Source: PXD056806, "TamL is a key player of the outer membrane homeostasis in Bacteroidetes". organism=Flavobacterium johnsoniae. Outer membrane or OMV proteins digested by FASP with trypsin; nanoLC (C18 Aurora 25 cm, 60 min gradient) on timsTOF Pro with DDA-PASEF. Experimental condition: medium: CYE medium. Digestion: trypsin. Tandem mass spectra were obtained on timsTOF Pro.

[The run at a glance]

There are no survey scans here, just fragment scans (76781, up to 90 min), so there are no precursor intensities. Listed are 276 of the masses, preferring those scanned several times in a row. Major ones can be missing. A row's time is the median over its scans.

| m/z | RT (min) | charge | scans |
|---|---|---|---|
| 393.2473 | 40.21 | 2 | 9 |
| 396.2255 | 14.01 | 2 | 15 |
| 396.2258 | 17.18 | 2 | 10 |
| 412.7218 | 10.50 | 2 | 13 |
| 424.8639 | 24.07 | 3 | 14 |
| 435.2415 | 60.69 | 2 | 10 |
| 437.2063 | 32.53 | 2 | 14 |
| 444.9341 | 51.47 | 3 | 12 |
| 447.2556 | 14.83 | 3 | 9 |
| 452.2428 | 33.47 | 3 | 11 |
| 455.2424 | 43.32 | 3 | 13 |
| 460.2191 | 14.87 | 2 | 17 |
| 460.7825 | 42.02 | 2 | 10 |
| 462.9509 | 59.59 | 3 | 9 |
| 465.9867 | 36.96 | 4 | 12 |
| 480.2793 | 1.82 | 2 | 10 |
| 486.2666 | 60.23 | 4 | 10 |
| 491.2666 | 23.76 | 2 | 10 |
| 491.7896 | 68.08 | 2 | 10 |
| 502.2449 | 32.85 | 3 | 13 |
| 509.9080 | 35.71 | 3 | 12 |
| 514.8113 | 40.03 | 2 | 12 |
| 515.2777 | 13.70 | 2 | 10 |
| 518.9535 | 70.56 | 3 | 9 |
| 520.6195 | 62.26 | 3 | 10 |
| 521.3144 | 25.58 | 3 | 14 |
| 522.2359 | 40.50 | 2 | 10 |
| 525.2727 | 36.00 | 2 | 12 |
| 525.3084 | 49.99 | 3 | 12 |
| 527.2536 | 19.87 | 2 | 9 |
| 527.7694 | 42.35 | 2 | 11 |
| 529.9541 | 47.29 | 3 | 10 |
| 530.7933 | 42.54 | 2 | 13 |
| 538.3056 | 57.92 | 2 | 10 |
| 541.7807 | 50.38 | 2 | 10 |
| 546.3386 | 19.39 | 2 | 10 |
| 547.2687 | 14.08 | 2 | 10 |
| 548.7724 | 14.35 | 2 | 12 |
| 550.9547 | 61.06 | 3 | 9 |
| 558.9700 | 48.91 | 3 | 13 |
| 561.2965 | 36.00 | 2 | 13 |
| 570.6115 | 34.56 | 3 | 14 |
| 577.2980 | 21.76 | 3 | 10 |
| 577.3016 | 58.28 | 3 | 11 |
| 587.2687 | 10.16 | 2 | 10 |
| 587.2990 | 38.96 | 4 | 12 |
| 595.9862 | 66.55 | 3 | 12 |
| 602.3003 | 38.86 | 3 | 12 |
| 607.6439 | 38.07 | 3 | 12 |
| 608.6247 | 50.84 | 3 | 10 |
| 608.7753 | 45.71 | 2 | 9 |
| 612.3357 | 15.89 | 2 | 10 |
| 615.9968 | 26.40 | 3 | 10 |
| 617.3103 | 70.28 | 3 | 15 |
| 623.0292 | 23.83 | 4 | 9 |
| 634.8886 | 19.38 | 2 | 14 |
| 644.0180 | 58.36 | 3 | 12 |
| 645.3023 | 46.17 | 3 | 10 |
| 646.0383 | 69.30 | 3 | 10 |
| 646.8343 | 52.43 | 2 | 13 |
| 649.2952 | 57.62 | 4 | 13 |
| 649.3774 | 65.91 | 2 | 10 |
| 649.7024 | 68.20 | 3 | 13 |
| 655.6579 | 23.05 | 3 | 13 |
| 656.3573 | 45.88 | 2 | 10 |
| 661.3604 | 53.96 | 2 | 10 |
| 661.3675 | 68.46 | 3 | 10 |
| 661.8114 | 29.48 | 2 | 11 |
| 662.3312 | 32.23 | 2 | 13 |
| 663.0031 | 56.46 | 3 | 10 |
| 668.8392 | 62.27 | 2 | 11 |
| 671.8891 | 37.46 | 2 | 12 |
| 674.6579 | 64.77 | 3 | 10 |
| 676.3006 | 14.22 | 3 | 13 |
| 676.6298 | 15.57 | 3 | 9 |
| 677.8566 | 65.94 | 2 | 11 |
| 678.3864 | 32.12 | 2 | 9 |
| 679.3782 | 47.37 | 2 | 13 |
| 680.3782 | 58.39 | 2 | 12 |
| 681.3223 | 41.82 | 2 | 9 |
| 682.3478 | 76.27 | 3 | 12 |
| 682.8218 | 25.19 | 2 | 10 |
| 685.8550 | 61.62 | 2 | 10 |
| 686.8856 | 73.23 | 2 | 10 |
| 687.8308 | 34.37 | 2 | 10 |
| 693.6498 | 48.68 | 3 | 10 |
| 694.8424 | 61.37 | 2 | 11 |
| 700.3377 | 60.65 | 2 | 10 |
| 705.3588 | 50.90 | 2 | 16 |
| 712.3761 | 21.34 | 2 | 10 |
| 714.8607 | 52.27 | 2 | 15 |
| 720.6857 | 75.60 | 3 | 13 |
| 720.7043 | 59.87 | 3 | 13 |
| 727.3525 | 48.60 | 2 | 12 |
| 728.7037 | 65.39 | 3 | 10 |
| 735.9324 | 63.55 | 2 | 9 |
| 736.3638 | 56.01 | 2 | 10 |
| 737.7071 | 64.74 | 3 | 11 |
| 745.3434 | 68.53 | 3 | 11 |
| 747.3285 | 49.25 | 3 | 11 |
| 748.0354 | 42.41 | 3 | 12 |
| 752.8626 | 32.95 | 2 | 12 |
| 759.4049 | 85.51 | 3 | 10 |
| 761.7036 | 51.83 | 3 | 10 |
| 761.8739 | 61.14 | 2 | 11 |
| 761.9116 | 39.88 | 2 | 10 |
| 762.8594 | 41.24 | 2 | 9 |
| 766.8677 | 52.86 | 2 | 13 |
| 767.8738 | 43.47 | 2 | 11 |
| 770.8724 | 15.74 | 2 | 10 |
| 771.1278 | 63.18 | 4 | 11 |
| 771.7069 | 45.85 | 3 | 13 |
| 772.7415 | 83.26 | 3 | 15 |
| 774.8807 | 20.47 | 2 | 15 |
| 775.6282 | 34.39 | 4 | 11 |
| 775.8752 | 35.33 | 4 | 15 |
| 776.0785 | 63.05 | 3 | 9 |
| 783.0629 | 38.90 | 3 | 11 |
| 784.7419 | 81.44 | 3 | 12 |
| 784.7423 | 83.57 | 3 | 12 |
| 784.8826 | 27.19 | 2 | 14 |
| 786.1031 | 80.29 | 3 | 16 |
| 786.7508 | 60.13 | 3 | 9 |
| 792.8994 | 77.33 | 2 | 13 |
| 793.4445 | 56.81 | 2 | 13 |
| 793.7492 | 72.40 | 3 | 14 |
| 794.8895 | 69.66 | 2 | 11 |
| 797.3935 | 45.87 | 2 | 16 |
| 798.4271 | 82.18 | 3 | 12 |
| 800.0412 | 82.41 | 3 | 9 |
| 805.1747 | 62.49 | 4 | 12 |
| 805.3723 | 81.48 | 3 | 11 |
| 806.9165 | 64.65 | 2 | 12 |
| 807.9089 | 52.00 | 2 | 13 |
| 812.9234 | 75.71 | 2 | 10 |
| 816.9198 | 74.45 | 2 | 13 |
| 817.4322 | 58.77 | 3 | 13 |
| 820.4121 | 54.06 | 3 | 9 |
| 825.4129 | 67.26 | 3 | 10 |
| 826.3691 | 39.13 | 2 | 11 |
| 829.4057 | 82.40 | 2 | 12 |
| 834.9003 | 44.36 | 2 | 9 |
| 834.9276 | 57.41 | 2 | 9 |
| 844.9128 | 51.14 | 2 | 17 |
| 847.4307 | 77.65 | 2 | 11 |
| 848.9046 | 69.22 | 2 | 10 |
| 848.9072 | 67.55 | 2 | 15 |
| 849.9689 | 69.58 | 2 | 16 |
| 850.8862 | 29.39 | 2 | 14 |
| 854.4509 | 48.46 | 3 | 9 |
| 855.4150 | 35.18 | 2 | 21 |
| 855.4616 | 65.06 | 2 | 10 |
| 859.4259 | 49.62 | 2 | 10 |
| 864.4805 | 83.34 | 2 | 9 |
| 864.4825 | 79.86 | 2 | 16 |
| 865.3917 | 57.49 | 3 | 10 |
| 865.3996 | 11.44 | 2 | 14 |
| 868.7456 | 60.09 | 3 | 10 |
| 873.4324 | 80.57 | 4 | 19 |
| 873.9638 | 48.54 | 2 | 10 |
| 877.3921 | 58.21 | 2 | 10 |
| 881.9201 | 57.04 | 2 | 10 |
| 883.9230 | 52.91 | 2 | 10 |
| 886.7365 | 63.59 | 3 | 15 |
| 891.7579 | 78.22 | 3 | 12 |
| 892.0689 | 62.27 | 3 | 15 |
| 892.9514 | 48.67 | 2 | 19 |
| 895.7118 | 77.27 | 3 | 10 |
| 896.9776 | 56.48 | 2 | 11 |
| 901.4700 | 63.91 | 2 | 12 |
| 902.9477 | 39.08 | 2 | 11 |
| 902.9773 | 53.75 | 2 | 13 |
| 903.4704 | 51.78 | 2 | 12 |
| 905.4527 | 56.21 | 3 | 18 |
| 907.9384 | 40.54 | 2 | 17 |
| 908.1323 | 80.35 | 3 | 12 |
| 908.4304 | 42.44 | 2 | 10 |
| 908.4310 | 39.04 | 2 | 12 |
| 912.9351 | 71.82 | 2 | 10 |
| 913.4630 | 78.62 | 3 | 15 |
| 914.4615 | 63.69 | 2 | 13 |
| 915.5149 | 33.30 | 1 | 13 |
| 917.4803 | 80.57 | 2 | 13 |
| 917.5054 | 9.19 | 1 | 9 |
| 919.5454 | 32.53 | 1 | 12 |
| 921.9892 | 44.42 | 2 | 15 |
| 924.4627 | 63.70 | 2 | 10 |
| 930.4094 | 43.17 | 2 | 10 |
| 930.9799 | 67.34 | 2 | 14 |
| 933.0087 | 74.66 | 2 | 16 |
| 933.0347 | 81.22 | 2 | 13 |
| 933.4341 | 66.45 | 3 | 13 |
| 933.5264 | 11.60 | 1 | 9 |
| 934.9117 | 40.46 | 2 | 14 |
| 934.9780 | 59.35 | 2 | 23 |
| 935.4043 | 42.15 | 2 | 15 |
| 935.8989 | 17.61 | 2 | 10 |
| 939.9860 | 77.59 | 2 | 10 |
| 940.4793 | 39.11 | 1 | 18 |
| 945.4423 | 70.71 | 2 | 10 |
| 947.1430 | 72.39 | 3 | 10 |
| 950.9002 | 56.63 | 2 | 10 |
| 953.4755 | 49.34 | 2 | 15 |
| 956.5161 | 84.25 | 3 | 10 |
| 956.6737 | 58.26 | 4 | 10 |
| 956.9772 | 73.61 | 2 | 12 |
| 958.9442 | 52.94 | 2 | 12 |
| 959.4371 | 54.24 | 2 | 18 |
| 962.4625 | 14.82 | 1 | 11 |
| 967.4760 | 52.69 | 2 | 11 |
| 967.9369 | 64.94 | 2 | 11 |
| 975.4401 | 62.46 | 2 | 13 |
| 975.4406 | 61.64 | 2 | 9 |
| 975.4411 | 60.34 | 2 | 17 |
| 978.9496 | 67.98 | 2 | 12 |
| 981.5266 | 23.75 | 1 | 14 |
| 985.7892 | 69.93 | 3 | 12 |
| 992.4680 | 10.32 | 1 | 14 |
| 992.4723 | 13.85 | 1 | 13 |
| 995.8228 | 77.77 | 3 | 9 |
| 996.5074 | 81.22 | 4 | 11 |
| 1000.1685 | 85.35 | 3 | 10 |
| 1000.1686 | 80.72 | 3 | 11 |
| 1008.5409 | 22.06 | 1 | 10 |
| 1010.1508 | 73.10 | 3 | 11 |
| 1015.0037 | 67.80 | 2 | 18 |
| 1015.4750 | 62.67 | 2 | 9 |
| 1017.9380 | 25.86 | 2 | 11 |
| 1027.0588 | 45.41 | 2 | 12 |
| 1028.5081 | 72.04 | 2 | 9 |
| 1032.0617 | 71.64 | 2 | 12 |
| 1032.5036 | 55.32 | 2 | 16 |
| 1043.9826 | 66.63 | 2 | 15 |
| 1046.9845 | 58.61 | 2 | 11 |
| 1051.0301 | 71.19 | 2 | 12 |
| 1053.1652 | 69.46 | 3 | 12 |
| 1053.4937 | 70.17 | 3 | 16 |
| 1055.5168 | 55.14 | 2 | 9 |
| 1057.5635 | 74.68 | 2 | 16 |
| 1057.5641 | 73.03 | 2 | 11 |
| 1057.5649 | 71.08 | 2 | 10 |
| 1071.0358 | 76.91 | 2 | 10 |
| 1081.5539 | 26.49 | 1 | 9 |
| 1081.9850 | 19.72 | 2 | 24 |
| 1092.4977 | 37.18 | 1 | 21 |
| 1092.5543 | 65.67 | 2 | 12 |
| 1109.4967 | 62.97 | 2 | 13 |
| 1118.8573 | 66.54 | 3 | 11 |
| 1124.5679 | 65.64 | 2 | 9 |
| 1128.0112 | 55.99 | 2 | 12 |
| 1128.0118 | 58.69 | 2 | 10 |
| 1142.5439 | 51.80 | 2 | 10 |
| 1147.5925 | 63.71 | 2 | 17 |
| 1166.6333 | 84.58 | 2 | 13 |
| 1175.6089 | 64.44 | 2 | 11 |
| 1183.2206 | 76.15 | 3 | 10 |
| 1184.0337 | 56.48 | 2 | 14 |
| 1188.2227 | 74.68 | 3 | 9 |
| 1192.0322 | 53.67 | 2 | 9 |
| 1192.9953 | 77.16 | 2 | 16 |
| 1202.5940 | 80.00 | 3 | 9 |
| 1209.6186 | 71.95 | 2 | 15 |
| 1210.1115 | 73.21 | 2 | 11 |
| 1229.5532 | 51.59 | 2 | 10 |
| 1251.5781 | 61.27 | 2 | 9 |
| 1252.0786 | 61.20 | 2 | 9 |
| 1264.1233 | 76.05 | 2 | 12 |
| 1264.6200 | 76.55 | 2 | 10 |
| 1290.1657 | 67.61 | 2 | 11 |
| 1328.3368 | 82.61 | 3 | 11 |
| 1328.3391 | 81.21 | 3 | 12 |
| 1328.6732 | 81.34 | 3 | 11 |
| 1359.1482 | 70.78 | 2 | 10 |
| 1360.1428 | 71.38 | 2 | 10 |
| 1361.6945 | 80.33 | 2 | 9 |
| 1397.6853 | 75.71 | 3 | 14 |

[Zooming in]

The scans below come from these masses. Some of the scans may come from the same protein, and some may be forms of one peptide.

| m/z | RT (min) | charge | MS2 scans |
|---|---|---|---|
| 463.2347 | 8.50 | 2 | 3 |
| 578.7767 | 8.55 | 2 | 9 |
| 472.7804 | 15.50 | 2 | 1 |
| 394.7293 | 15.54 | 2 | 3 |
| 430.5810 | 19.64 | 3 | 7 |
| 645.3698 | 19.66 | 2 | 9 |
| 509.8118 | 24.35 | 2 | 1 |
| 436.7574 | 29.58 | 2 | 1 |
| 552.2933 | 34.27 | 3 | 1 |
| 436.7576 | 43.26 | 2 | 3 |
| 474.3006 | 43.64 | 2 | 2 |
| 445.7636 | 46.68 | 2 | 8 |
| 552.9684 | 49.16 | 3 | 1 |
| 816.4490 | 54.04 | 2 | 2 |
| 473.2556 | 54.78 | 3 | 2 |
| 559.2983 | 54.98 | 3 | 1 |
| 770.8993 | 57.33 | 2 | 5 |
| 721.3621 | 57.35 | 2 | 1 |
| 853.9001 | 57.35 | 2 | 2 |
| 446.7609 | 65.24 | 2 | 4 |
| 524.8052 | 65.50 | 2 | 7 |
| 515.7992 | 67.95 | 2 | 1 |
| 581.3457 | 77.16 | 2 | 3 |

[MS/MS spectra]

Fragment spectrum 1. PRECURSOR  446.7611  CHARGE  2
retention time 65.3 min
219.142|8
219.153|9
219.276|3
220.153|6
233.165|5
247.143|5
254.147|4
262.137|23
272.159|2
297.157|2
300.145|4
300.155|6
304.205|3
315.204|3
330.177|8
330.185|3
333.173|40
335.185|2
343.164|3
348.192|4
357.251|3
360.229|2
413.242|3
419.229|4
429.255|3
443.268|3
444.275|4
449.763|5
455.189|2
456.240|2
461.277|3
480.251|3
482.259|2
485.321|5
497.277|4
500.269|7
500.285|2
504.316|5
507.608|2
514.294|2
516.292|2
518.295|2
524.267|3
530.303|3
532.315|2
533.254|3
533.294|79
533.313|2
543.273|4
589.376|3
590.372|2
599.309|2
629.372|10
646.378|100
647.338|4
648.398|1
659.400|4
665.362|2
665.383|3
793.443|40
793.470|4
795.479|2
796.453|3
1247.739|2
Possible peptides:
1. VFISIADK, 95%
From: Chemotaxis protein MotB (SAMN05444388_11065, A0A1M5SNU0)
Fragment annotation: 219.15 = a2, 247.14 = b2, 254.15 = internal SIA-H2O, 262.14 = y2, 272.16 = internal SIA, 300.16 = internal IAD, 333.17 = y3, 348.19 = internal FIS, 360.23 = b3, 429.26 = b4-H2O, 461.28 = internal FISI, 533.29 = y5, 646.38 = y6, 793.44 = y7

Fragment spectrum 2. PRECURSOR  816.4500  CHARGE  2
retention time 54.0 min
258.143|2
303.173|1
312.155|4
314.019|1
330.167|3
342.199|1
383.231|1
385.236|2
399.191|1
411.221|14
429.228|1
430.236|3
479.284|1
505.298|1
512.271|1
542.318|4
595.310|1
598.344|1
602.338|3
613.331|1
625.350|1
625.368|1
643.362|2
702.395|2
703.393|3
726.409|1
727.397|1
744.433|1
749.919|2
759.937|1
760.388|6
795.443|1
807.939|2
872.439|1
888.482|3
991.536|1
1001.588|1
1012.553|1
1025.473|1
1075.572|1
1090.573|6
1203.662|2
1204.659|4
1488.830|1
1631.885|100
Possible peptides:
1. DLTVLTTKGAENLEK, 99%
From: Chemotaxis protein MotB (SAMN05444388_11065, A0A1M5SNU0)
Fragment annotation: 258.14 = y2-H2O, 312.16 = b3-H2O, 330.17 = b3, 411.22 = b4-H2O, 429.23 = b4, 542.32 = b5, 602.34 = y11²⁺, 613.33 = b12-H2O²⁺, 625.35 = b6-H2O, 643.36 = b6, 702.40 = y13²⁺, 726.41 = b7-H2O, 749.92 = y14-H2O²⁺, 760.39 = y7, 807.94 = precursor-NH3²⁺, 888.48 = y8, 1090.57 = y10, 1203.66 = y11, 1631.89 = precursor

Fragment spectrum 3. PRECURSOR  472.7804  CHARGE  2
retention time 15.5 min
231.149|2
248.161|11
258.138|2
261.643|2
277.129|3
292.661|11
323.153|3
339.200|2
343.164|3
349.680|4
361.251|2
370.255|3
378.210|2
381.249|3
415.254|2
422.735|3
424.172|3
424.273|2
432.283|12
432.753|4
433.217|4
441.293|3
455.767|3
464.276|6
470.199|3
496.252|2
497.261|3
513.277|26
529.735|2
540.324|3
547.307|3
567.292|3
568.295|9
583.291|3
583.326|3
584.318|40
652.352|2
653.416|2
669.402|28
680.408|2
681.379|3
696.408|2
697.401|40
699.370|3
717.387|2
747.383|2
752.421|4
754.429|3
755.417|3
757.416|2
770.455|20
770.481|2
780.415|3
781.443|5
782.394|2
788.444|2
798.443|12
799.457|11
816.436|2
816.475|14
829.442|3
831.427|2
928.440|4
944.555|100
Possible peptides:
1. RLQDALTK, 99%
From: Chemotaxis protein MotB (SAMN05444388_11065, A0A1M5SNU0)
Fragment annotation: 248.16 = y2, 292.66 = b5²⁺, 361.25 = y3, 370.26 = a3, 415.25 = y4-NH3, 432.28 = y4, 464.28 = precursor-NH3²⁺, 496.25 = b4-NH3, 513.28 = b4, 547.31 = y5, 567.29 = b5-NH3, 584.32 = b5, 669.40 = a6, 697.40 = b6, 770.46 = y7-H2O, 788.44 = y7, 798.44 = b7, 944.56 = precursor

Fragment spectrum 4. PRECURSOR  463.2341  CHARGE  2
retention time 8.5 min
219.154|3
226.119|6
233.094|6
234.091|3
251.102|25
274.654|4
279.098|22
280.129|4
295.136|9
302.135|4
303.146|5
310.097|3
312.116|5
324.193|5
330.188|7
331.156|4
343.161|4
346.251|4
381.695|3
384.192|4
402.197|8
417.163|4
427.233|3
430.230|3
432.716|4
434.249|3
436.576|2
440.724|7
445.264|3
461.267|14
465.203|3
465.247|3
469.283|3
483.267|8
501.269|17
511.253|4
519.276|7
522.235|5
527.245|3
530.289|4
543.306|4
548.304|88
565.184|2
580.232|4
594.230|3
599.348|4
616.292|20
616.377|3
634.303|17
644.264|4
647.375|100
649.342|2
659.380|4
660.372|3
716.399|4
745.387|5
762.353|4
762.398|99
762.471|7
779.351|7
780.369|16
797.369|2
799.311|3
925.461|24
Possible peptides:
1. YDVSDKAK, 99%
From: Chemotaxis protein MotB (SAMN05444388_11065, A0A1M5SNU0)
Fragment annotation: 251.10 = a2, 274.65 = y5²⁺, 279.10 = b2, 302.14 = internal DVS, 324.19 = y6²⁺, 346.25 = y3, 402.20 = internal SDKA, 417.16 = internal DVSD, 430.23 = internal VSDK, 461.27 = y4, 465.20 = b4, 530.29 = y5-H2O, 548.30 = y5, 580.23 = b5, 647.38 = y6, 745.39 = y7-NH3, 762.40 = y7, 779.35 = b7, 925.46 = precursor

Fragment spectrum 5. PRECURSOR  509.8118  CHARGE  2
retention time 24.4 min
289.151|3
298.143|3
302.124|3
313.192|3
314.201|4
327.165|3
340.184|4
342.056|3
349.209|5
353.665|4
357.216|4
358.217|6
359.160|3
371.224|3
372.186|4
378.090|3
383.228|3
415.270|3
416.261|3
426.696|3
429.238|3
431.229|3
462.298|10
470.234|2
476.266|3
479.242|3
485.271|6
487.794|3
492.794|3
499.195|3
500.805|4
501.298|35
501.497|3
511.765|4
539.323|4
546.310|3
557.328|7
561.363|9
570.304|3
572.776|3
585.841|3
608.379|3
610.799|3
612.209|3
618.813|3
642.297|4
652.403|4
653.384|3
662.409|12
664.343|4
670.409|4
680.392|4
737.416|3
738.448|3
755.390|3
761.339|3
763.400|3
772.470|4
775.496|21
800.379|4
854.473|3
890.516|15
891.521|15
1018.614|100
Possible peptides:
1. KDLTVLTTK, 99%
From: Chemotaxis protein MotB (SAMN05444388_11065, A0A1M5SNU0)
Fragment annotation: 340.18 = b3-NH3, 349.21 = y3, 357.22 = b3, 429.24 = internal DLTV, 462.30 = y4, 500.81 = precursor-H2O²⁺, 501.30 = precursor-NH3²⁺, 539.32 = b5-H2O, 557.33 = b5, 561.36 = y5, 652.40 = b6-H2O, 653.38 = b6-NH3, 662.41 = y6, 670.41 = b6, 775.50 = y7, 890.52 = y8, 891.52 = y8 M+1, 1018.61 = precursor

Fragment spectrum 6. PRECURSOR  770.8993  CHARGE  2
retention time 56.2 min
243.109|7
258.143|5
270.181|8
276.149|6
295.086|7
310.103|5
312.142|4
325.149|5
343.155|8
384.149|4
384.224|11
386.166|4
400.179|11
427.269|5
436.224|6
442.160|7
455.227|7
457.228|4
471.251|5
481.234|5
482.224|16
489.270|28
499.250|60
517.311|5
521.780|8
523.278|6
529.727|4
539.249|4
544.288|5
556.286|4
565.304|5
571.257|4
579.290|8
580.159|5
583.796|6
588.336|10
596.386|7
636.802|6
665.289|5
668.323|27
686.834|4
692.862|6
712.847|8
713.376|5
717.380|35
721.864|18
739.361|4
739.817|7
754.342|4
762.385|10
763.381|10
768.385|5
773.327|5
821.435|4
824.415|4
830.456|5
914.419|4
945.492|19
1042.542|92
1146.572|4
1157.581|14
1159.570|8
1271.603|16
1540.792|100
Possible peptides:
1. VGINDPDIEVNVEK, 99%
From: Chemotaxis protein MotB (SAMN05444388_11065, A0A1M5SNU0)
Fragment annotation: 258.14 = y2-H2O, 270.18 = b3, 384.22 = b4, 442.16 = internal NDPD, 457.23 = internal DIEV, 471.25 = y4-H2O, 481.23 = b5-H2O, 482.22 = b5-NH3, 489.27 = y4, 499.25 = b5, 521.78 = y9²⁺, 579.29 = y10²⁺, 588.34 = y5, 668.32 = internal PDIEVN, 692.86 = y12²⁺, 712.85 = y13-NH3²⁺, 717.38 = y6, 762.39 = precursor-NH3²⁺, 824.42 = b8, 830.46 = y7, 945.49 = y8, 1042.54 = y9, 1157.58 = y10, 1271.60 = y11, 1540.79 = precursor

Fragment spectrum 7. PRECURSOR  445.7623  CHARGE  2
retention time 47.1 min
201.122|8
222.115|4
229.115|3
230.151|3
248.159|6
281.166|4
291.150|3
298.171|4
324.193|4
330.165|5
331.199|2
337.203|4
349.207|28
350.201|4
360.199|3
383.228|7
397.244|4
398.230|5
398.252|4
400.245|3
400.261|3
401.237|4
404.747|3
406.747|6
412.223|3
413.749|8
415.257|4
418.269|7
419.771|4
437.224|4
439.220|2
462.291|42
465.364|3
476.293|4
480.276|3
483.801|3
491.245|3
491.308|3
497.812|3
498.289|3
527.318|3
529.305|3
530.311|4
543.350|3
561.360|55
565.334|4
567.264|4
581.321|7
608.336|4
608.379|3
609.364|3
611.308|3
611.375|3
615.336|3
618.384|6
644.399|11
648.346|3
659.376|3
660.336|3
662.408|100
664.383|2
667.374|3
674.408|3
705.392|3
Compared with scan 5, this peptide measures about 128.10 Da lighter. Shared peaks include scan 5's y3, y4, y5 and y6. Moved by the same mass: scan 5's b3 to 229.12 (b2 here).
Possible peptides:
1. DLTVLTTK, 99%
From: Chemotaxis protein MotB (SAMN05444388_11065, A0A1M5SNU0)
Fragment annotation: 201.12 = a2, 229.12 = b2, 230.15 = y2-H2O, 248.16 = y2, 330.17 = b3, 331.20 = y3-H2O, 349.21 = y3, 415.26 = internal TVLT, 462.29 = y4, 543.35 = y5-H2O, 561.36 = y5, 644.40 = y6-H2O, 662.41 = y6

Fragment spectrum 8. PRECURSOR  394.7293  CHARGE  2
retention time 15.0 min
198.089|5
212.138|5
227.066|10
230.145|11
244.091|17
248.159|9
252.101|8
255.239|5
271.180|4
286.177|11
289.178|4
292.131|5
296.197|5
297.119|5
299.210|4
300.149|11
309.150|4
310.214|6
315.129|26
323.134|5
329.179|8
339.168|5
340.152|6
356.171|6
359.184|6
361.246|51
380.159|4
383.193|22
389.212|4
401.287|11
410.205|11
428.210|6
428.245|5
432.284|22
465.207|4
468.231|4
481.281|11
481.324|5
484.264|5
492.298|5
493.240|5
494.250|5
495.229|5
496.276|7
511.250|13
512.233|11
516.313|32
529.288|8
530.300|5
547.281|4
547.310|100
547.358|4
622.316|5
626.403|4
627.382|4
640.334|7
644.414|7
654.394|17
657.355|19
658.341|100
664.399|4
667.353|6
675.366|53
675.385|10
Compared with scan 3, the neutral mass is about 156.10 Da lighter. Shared peaks include scan 3's y2, y3, y4 and y5. Moved by the same mass: scan 3's b5 to 428.21 (b4 here).
Possible peptides:
1. LQDALTK, 90%
From: Chemotaxis protein MotB (SAMN05444388_11065, A0A1M5SNU0)
Fragment annotation: 244.09 = internal QD, 248.16 = y2, 286.18 = internal ALT, 315.13 = internal QDA, 329.18 = a3, 339.17 = b3-H2O, 340.15 = b3-NH3, 361.25 = y3, 410.21 = b4-H2O, 428.21 = b4, 432.28 = y4, 529.29 = y5-H2O, 547.31 = y5, 657.36 = y6-H2O, 658.34 = y6-NH3, 675.37 = y6

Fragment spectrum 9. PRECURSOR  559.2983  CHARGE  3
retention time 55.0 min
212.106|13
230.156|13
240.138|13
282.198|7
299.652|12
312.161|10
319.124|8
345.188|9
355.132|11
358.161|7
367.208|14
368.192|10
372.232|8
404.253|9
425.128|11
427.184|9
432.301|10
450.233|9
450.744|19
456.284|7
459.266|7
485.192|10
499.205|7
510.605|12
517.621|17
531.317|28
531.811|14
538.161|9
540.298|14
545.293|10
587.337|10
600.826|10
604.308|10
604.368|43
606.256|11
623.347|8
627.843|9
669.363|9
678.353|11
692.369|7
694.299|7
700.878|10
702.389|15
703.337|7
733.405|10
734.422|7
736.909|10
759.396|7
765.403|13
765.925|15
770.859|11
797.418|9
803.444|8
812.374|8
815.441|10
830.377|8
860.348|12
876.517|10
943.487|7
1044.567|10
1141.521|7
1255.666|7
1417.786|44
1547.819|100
Possible peptides:
1. GAEN[Deamidated]LEKSLESLKEK, 85%
From: Chemotaxis protein MotB (SAMN05444388_11065, A0A1M5SNU0)
Fragment annotation: 355.13 = b4-H2O, 358.16 = internal EN[Deamidated]L, 367.21 = y6²⁺, 404.25 = y3, 531.32 = y9²⁺, 587.34 = y5-NH3, 604.37 = y5, 700.88 = b13²⁺, 733.41 = y6, 765.40 = b14²⁺, 812.37 = b8-H2O, 830.38 = b8, 943.49 = b9, 1141.52 = b11-H2O, 1547.82 = y13

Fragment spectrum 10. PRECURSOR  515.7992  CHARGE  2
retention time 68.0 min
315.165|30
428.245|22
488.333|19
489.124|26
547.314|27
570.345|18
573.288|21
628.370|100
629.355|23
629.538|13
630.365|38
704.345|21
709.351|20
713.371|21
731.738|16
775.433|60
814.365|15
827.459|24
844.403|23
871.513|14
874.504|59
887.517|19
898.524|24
Possible peptides:
1. GVVFISIAD[Dehydrated]K, 80%
2. GVVFIS[Dehydrated]IADK, 5%
These differ only in where the modification sits.
From: Chemotaxis protein MotB (SAMN05444388_11065, A0A1M5SNU0)
Fragment annotation (best match): 315.17 = y3, 428.25 = y4, 628.37 = y6, 775.43 = y7, 874.50 = y8

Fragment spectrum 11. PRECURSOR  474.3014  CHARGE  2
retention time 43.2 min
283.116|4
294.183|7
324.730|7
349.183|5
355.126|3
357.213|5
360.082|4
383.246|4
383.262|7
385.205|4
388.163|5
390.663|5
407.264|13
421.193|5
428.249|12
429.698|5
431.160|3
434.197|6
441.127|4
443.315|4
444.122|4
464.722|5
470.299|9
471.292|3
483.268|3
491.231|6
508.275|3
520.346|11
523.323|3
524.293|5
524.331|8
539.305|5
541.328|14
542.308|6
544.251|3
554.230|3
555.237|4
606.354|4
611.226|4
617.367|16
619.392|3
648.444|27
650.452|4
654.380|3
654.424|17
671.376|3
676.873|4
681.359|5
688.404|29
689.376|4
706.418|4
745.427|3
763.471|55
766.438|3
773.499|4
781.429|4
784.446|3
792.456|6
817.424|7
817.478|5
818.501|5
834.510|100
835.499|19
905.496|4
Possible peptides:
1. IADKLLFK, 99%
From: Chemotaxis protein MotB (SAMN05444388_11065, A0A1M5SNU0)
Fragment annotation: 294.18 = y2, 324.73 = y5²⁺, 357.21 = internal DKL, 407.26 = y3, 428.25 = b4, 470.30 = internal DKLL, 520.35 = y4, 523.32 = b5-H2O, 541.33 = b5, 648.44 = y5, 654.42 = b6, 763.47 = y6, 784.45 = b7-NH3, 817.48 = y7-NH3, 834.51 = y7

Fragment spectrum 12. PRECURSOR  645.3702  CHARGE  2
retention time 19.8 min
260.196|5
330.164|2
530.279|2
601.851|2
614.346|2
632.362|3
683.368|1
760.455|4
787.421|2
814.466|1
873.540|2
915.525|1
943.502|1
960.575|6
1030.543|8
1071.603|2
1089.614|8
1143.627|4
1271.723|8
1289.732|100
Possible peptides:
1. SLESLKEKDLK, 99%
From: Chemotaxis protein MotB (SAMN05444388_11065, A0A1M5SNU0)
Fragment annotation: 260.20 = y2, 330.16 = b3, 530.28 = b5, 601.85 = y10²⁺, 614.35 = y5-H2O, 632.36 = y5, 760.46 = y6, 787.42 = b7, 873.54 = y7, 915.53 = b8, 960.58 = y8, 1030.54 = b9, 1071.60 = y9-H2O, 1089.61 = y9, 1143.63 = b10, 1289.73 = precursor

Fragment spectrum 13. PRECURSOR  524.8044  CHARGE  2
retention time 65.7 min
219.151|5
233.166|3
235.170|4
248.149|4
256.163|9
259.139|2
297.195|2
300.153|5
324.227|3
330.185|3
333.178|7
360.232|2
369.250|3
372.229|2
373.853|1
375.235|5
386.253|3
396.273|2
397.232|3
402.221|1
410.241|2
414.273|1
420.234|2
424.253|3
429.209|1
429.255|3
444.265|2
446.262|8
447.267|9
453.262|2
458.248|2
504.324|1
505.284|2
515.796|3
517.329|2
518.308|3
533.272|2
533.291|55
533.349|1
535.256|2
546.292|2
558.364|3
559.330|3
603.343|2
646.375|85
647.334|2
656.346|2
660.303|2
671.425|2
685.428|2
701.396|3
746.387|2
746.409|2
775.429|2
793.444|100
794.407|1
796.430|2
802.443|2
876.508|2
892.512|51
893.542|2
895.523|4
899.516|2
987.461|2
Against scan 1, the neutral mass is about 156.09 Da heavier. The peaks in common include that scan's y3, y5, y6 and y7.
Possible peptides:
1. GVVFISIADK, 99%
From: Chemotaxis protein MotB (SAMN05444388_11065, A0A1M5SNU0)
Fragment annotation: 256.16 = b3, 300.15 = internal IAD, 333.18 = y3, 397.23 = y7²⁺, 446.26 = y4, 515.80 = precursor-H2O²⁺, 533.29 = y5, 603.34 = b6, 646.38 = y6, 775.43 = y7-H2O, 793.44 = y7, 892.51 = y8

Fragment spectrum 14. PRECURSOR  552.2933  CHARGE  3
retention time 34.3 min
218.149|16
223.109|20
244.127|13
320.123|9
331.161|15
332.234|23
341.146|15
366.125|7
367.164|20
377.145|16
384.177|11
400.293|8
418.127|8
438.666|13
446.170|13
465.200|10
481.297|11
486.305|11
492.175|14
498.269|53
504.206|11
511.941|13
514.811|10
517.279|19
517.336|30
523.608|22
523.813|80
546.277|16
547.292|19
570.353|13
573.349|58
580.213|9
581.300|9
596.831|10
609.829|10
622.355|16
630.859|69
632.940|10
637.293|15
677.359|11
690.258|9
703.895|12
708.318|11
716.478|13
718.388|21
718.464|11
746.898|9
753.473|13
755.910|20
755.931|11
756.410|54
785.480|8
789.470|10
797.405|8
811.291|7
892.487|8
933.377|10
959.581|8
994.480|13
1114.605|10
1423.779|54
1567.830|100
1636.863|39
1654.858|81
Possible peptides:
1. SGSYDVSDKAKSVLAK, 99%
From: Chemotaxis protein MotB (SAMN05444388_11065, A0A1M5SNU0)
Fragment annotation: 218.15 = y2, 331.16 = internal SDK, 377.15 = b4-H2O, 465.20 = internal SYDV, 492.18 = b5-H2O, 514.81 = y10-H2O²⁺, 517.34 = y5, 523.81 = y10²⁺, 573.35 = y11²⁺, 622.36 = y12-NH3²⁺, 630.86 = y12²⁺, 746.90 = y14-H2O²⁺, 755.91 = y14²⁺, 959.58 = y9, 1423.78 = y13, 1567.83 = y15, 1654.86 = precursor

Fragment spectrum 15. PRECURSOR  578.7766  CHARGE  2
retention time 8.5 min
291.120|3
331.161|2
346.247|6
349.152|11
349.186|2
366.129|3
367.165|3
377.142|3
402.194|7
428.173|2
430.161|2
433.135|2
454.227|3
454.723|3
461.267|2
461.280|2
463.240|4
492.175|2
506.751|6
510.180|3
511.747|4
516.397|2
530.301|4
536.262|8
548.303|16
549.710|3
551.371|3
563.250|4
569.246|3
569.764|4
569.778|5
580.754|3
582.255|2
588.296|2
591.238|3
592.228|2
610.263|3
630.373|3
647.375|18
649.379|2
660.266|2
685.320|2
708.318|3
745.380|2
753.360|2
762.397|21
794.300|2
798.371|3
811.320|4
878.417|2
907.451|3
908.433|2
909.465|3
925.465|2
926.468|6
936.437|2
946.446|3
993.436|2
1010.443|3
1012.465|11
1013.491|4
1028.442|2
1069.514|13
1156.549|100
Compared with scan 4, the neutral mass is about 231.09 Da heavier. Recurring here: that scan's y3, y4, y5, y6 and y7. Moved by the same mass: that scan's b2 to 510.18 (b5 here), b5 to 811.32 (b8 here), b7 to 1010.44 (b10 here).
Possible peptides:
1. SGSYDVSDKAK, 99%
From: Chemotaxis protein MotB (SAMN05444388_11065, A0A1M5SNU0)
Fragment annotation: 331.16 = internal SDK, 346.25 = y3, 366.13 = internal SYD, 377.14 = b4-H2O, 454.23 = y8-H2O²⁺, 454.72 = y8-NH3²⁺, 461.27 = y4, 463.24 = y8²⁺, 492.18 = b5-H2O, 506.75 = y9²⁺, 510.18 = b5, 530.30 = y5-H2O, 548.30 = y5, 569.78 = precursor-H2O²⁺, 591.24 = b6-H2O, 647.38 = y6, 745.38 = y7-NH3, 762.40 = y7, 811.32 = b8, 907.45 = y8-H2O, 908.43 = y8-NH3, 925.47 = y8, 1010.44 = b10, 1069.51 = y10, 1156.55 = precursor

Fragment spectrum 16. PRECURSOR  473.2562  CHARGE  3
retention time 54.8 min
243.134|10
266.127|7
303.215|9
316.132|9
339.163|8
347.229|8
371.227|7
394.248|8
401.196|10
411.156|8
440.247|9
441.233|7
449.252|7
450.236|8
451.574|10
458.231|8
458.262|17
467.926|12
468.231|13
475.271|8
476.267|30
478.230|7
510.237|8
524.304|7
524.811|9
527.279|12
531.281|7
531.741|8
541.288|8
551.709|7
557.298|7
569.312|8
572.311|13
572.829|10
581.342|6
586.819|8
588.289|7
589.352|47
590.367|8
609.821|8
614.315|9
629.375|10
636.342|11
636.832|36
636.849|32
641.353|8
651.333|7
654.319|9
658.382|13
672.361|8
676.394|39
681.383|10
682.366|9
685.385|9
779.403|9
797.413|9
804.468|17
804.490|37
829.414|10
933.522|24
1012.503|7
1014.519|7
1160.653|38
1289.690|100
Possible peptides:
1. GAENLEKSLESLK, 99%
From: Chemotaxis protein MotB (SAMN05444388_11065, A0A1M5SNU0)
Fragment annotation: 243.13 = internal LE, 347.23 = y3, 371.23 = internal LEK, 458.26 = y4-H2O, 476.27 = y4, 572.31 = y10-NH3²⁺, 589.35 = y5, 636.34 = y11-H2O²⁺, 636.83 = y11-NH3²⁺, 658.38 = y6-H2O, 672.36 = y12-NH3²⁺, 676.39 = y6, 804.49 = y7, 829.41 = b8, 933.52 = y8, 1160.65 = y10, 1289.69 = y11

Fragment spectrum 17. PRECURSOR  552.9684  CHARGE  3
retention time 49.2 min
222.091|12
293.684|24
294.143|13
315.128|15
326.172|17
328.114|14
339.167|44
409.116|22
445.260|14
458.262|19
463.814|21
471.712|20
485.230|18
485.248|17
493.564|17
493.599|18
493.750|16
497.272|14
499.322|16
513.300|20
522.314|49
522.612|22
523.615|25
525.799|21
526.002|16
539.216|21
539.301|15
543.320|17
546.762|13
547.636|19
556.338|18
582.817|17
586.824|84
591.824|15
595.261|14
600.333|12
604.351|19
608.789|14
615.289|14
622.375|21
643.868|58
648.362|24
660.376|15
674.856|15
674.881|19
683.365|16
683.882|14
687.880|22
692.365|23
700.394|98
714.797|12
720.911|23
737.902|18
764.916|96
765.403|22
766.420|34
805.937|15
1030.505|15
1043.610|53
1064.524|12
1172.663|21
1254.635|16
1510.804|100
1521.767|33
Possible peptides:
1. GAENLEKSLESLKE[Dehydrated]K, 40%
2. GAENLEKSLES[Dehydrated]LKEK, 15%
3. GAENLEKS[Dehydrated]LESLKEK, 5%
These differ only in where the modification sits.
From: Chemotaxis protein MotB (SAMN05444388_11065, A0A1M5SNU0), if the peptide is right
Fragment annotation (best match): 293.68 = y5²⁺, 315.13 = internal AEN, 458.26 = y8²⁺, 485.23 = b5, 499.32 = y4, 513.30 = y9-H2O²⁺, 522.31 = y9²⁺, 586.82 = y10²⁺, 700.39 = y12²⁺, 764.92 = y13²⁺, 1043.61 = y9, 1172.66 = y10, 1254.64 = b12-NH3, 1510.80 = b14

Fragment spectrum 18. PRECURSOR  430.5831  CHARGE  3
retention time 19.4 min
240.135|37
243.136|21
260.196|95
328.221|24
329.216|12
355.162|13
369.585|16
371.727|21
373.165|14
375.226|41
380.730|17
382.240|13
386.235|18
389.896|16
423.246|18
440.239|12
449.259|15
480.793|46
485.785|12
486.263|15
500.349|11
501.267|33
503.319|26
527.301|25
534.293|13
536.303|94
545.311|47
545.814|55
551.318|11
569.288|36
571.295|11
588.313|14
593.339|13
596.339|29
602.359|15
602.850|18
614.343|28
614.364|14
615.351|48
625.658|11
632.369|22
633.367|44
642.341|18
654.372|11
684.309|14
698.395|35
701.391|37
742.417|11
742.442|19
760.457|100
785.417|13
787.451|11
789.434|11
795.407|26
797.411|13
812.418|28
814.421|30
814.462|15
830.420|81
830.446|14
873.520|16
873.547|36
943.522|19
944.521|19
Same neutral mass as scan 12, at another charge and at about the same time. Recurring here: scan 12's y2, y5, y6 and y7.
Possible peptides:
1. SLESLKEKDLK, 99%
From: Chemotaxis protein MotB (SAMN05444388_11065, A0A1M5SNU0)
Fragment annotation: 260.20 = y2, 329.22 = internal SLK, 371.73 = y6-H2O²⁺, 375.23 = y3, 380.73 = y6²⁺, 449.26 = b8-H2O²⁺, 480.79 = y8²⁺, 501.27 = internal KEKD, 503.32 = y4, 536.30 = y9-H2O²⁺, 545.31 = y9²⁺, 545.81 = y9²⁺ M+1, 593.34 = y10-NH3²⁺, 614.34 = y5-H2O, 632.37 = y5, 742.44 = y6-H2O, 760.46 = y6, 873.55 = y7

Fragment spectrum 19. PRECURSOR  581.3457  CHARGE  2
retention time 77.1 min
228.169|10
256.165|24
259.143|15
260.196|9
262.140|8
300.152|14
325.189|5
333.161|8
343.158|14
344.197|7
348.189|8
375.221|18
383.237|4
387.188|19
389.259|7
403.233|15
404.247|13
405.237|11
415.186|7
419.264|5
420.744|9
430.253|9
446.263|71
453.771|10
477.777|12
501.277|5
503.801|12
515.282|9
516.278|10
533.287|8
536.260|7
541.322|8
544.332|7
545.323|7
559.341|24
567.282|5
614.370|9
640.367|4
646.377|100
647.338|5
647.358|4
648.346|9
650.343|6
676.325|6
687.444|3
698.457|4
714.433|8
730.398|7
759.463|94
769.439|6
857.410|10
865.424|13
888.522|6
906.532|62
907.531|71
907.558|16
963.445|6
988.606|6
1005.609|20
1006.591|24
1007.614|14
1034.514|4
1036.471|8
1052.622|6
Against scan 13, this peptide measures about 113.08 Da heavier. The peaks in common include scan 13's b3. Shifted by that mass: that scan's y3 to 446.26 (y4 here), y4 to 559.34 (y5 here), y5 to 646.38 (y6 here), y6 to 759.46 (y7 here), y7 to 906.53 (y8 here).
Possible peptides:
1. GVVFISIADKL, 99%
From: Chemotaxis protein MotB (SAMN05444388_11065, A0A1M5SNU0)
Fragment annotation: 228.17 = a3, 256.17 = b3, 260.20 = y2, 348.19 = internal FIS, 375.22 = y3, 387.19 = internal SIAD, 403.23 = b4, 446.26 = y4, 453.77 = y8²⁺, 544.33 = y10-NH3²⁺, 559.34 = y5, 646.38 = y6, 759.46 = y7, 888.52 = y8-H2O, 906.53 = y8, 907.53 = y8 M+1, 1005.61 = y9

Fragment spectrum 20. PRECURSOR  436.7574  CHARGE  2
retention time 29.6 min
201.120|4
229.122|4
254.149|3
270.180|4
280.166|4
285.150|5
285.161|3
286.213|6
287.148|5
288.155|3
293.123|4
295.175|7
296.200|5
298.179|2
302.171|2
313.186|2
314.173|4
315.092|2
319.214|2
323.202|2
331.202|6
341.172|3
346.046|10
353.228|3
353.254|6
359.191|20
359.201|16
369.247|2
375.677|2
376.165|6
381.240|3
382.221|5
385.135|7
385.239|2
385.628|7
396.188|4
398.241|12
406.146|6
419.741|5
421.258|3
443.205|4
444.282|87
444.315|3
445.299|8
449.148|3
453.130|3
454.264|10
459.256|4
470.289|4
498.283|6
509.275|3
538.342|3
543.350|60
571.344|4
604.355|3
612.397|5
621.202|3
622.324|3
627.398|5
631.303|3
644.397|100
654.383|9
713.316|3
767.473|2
Against scan 7, this peptide measures about 18.01 Da lighter. Shifted by that mass: that scan's y3 to 331.20, y4 to 444.28, y5 to 543.35, y6 to 644.40.
Possible peptides:
1. DLTVLTT[Dehydrated]K, 75%
2. DLTVLT[Dehydrated]TK, 10%
These differ only in where the modification sits.
From: Chemotaxis protein MotB (SAMN05444388_11065, A0A1M5SNU0)
Fragment annotation (best match): 280.17 = internal LTT[Dehydrated]-H2O, 298.18 = internal LTT[Dehydrated], 302.17 = a3, 313.19 = y3-H2O, 314.17 = y3-NH3, 331.20 = y3, 444.28 = y4, 543.35 = y5, 644.40 = y6

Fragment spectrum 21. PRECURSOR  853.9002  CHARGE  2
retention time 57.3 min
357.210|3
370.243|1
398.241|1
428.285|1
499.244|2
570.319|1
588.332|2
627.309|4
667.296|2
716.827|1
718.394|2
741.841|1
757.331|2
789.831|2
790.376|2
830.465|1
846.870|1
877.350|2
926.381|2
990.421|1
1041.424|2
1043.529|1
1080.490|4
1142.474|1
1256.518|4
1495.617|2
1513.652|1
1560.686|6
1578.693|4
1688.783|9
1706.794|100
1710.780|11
Possible peptides:
1. GAVGINDPDIEVNVEK with a calcium ion in place of two protons (+37.947 Da) (unlocalised), 40%
From: Chemotaxis protein MotB (SAMN05444388_11065, A0A1M5SNU0), if the peptide is right
Fragment annotation: 357.21 = y3-H2O, 370.24 = a5, 398.24 = b5, 570.32 = y5-H2O, 588.33 = y5, 627.31 = b7, 830.47 = y7, 990.42 = b10, 1080.49 = y9, 1560.69 = b15, 1706.79 = precursor

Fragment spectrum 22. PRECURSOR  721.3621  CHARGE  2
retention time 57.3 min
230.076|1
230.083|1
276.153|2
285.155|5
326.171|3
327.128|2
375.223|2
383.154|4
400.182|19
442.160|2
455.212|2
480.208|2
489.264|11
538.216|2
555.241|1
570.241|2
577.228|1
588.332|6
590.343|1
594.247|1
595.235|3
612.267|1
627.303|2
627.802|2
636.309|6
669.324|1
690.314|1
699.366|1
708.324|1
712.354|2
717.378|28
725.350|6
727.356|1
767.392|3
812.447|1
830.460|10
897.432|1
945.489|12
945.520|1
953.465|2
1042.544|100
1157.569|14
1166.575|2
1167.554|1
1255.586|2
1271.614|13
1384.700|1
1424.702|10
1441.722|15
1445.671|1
Compared with scan 6, this peptide measures about 99.07 Da lighter. Shared peaks include scan 6's y4, y5, y6, y7, y8, y9, y10 and y11. Shifted by that mass: scan 6's b4 to 285.16 (b3 here), b5 to 400.18 (b4 here), b8 to 725.35 (b7 here).
Possible peptides:
1. GINDPDIEVNVEK, 99%
From: Chemotaxis protein MotB (SAMN05444388_11065, A0A1M5SNU0)
Fragment annotation: 230.08 = internal ND, 276.15 = y2, 285.16 = b3, 326.17 = internal PDI, 327.13 = internal NDP, 375.22 = y3, 383.15 = b4-NH3, 400.18 = b4, 442.16 = internal NDPD, 455.21 = internal PDIE, 480.21 = b5-NH3, 489.26 = y4, 588.33 = y5, 594.25 = b6-H2O, 595.24 = b6-NH3, 612.27 = b6, 627.30 = y11-H2O²⁺, 627.80 = y11-NH3²⁺, 636.31 = y11²⁺, 699.37 = y6-H2O, 708.32 = b7-NH3, 712.35 = precursor-H2O²⁺, 717.38 = y6, 725.35 = b7, 812.45 = y7-H2O, 830.46 = y7, 945.49 = y8, 953.47 = b9, 1042.54 = y9, 1157.57 = y10, 1166.58 = b11, 1271.61 = y11, 1384.70 = y12, 1441.72 = precursor

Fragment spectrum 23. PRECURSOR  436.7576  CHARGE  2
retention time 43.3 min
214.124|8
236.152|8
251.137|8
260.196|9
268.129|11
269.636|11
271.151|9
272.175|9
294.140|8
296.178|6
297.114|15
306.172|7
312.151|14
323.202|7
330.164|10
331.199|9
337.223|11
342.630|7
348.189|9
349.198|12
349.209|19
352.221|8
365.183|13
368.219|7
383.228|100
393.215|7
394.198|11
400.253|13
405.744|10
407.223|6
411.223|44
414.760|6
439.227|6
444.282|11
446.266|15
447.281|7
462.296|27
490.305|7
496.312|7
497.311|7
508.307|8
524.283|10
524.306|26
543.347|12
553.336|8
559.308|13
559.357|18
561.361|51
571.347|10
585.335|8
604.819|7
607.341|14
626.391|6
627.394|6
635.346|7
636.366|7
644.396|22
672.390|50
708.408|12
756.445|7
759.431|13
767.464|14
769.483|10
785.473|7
Compared with scan 7, this peptide measures about 18.01 Da lighter. The peaks in common include that scan's y3, y4 and y5. Moved by the same mass: that scan's b3 to 312.15, y6 to 644.40.
Possible peptides:
1. DLT[Dehydrated]VLTTK, 85%
From: Chemotaxis protein MotB (SAMN05444388_11065, A0A1M5SNU0)
Fragment annotation: 272.18 = y5-H2O²⁺, 294.14 = b3-H2O, 312.15 = b3, 331.20 = y3-H2O, 349.21 = y3, 383.23 = a4, 393.22 = b4-H2O, 411.22 = b4, 444.28 = y4-H2O, 462.30 = y4, 496.31 = a5, 524.31 = b5, 543.35 = y5-H2O, 561.36 = y5, 607.34 = b6-H2O, 626.39 = y6-H2O, 644.40 = y6

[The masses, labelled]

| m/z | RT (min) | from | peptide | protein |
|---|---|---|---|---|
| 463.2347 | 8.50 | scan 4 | YDVSDKAK | Chemotaxis protein MotB (A0A1M5SNU0) |
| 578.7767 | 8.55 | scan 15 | SGSYDVSDKAK | Chemotaxis protein MotB (A0A1M5SNU0) |
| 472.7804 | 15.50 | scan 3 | RLQDALTK | Chemotaxis protein MotB (A0A1M5SNU0) |
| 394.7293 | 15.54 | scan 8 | LQDALTK | Chemotaxis protein MotB (A0A1M5SNU0) |
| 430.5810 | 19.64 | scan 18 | SLESLKEKDLK | Chemotaxis protein MotB (A0A1M5SNU0) |
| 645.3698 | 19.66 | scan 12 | SLESLKEKDLK | Chemotaxis protein MotB (A0A1M5SNU0) |
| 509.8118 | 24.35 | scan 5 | KDLTVLTTK | Chemotaxis protein MotB (A0A1M5SNU0) |
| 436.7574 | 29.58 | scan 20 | DLTVLTT[Dehydrated]K (site uncertain) | Chemotaxis protein MotB (A0A1M5SNU0) |
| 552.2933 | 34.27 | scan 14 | SGSYDVSDKAKSVLAK | Chemotaxis protein MotB (A0A1M5SNU0) |
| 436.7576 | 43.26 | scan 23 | DLT[Dehydrated]VLTTK | Chemotaxis protein MotB (A0A1M5SNU0) |
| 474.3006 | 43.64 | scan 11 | IADKLLFK | Chemotaxis protein MotB (A0A1M5SNU0) |
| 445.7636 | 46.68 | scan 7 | DLTVLTTK | Chemotaxis protein MotB (A0A1M5SNU0) |
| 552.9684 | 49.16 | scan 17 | GAENLEKSLESLKE[Dehydrated]K (only a guess) | Chemotaxis protein MotB (A0A1M5SNU0), if the peptide is right |
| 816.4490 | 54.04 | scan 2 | DLTVLTTKGAENLEK | Chemotaxis protein MotB (A0A1M5SNU0) |
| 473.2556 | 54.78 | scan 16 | GAENLEKSLESLK | Chemotaxis protein MotB (A0A1M5SNU0) |
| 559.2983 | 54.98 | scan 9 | GAEN[Deamidated]LEKSLESLKEK | Chemotaxis protein MotB (A0A1M5SNU0) |
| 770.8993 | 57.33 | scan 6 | VGINDPDIEVNVEK | Chemotaxis protein MotB (A0A1M5SNU0) |
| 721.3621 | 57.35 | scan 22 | GINDPDIEVNVEK | Chemotaxis protein MotB (A0A1M5SNU0) |
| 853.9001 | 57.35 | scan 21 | GAVGINDPDIEVNVEK plus a calcium ion in place of two protons (+37.947 Da), site not determined (only a guess) | Chemotaxis protein MotB (A0A1M5SNU0), if the peptide is right |
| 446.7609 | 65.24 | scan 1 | VFISIADK | Chemotaxis protein MotB (A0A1M5SNU0) |
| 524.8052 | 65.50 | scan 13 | GVVFISIADK | Chemotaxis protein MotB (A0A1M5SNU0) |
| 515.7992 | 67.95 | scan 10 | GVVFISIAD[Dehydrated]K (site uncertain) | Chemotaxis protein MotB (A0A1M5SNU0) |
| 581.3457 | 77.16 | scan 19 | GVVFISIADKL | Chemotaxis protein MotB (A0A1M5SNU0) |

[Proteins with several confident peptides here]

- Scans 1, 2, 3, 4, 5, 6, 7, 8, 9, 10, 11, 12, 13, 14, 15, 16, 18, 19, 20, 22 and 23: 17 peptides of Chemotaxis protein MotB (SAMN05444388_11065, A0A1M5SNU0). These scans cover residues 73-99, 102-109 and 125-168 of its 277 residues. Scans 17 and 21 may belong here too.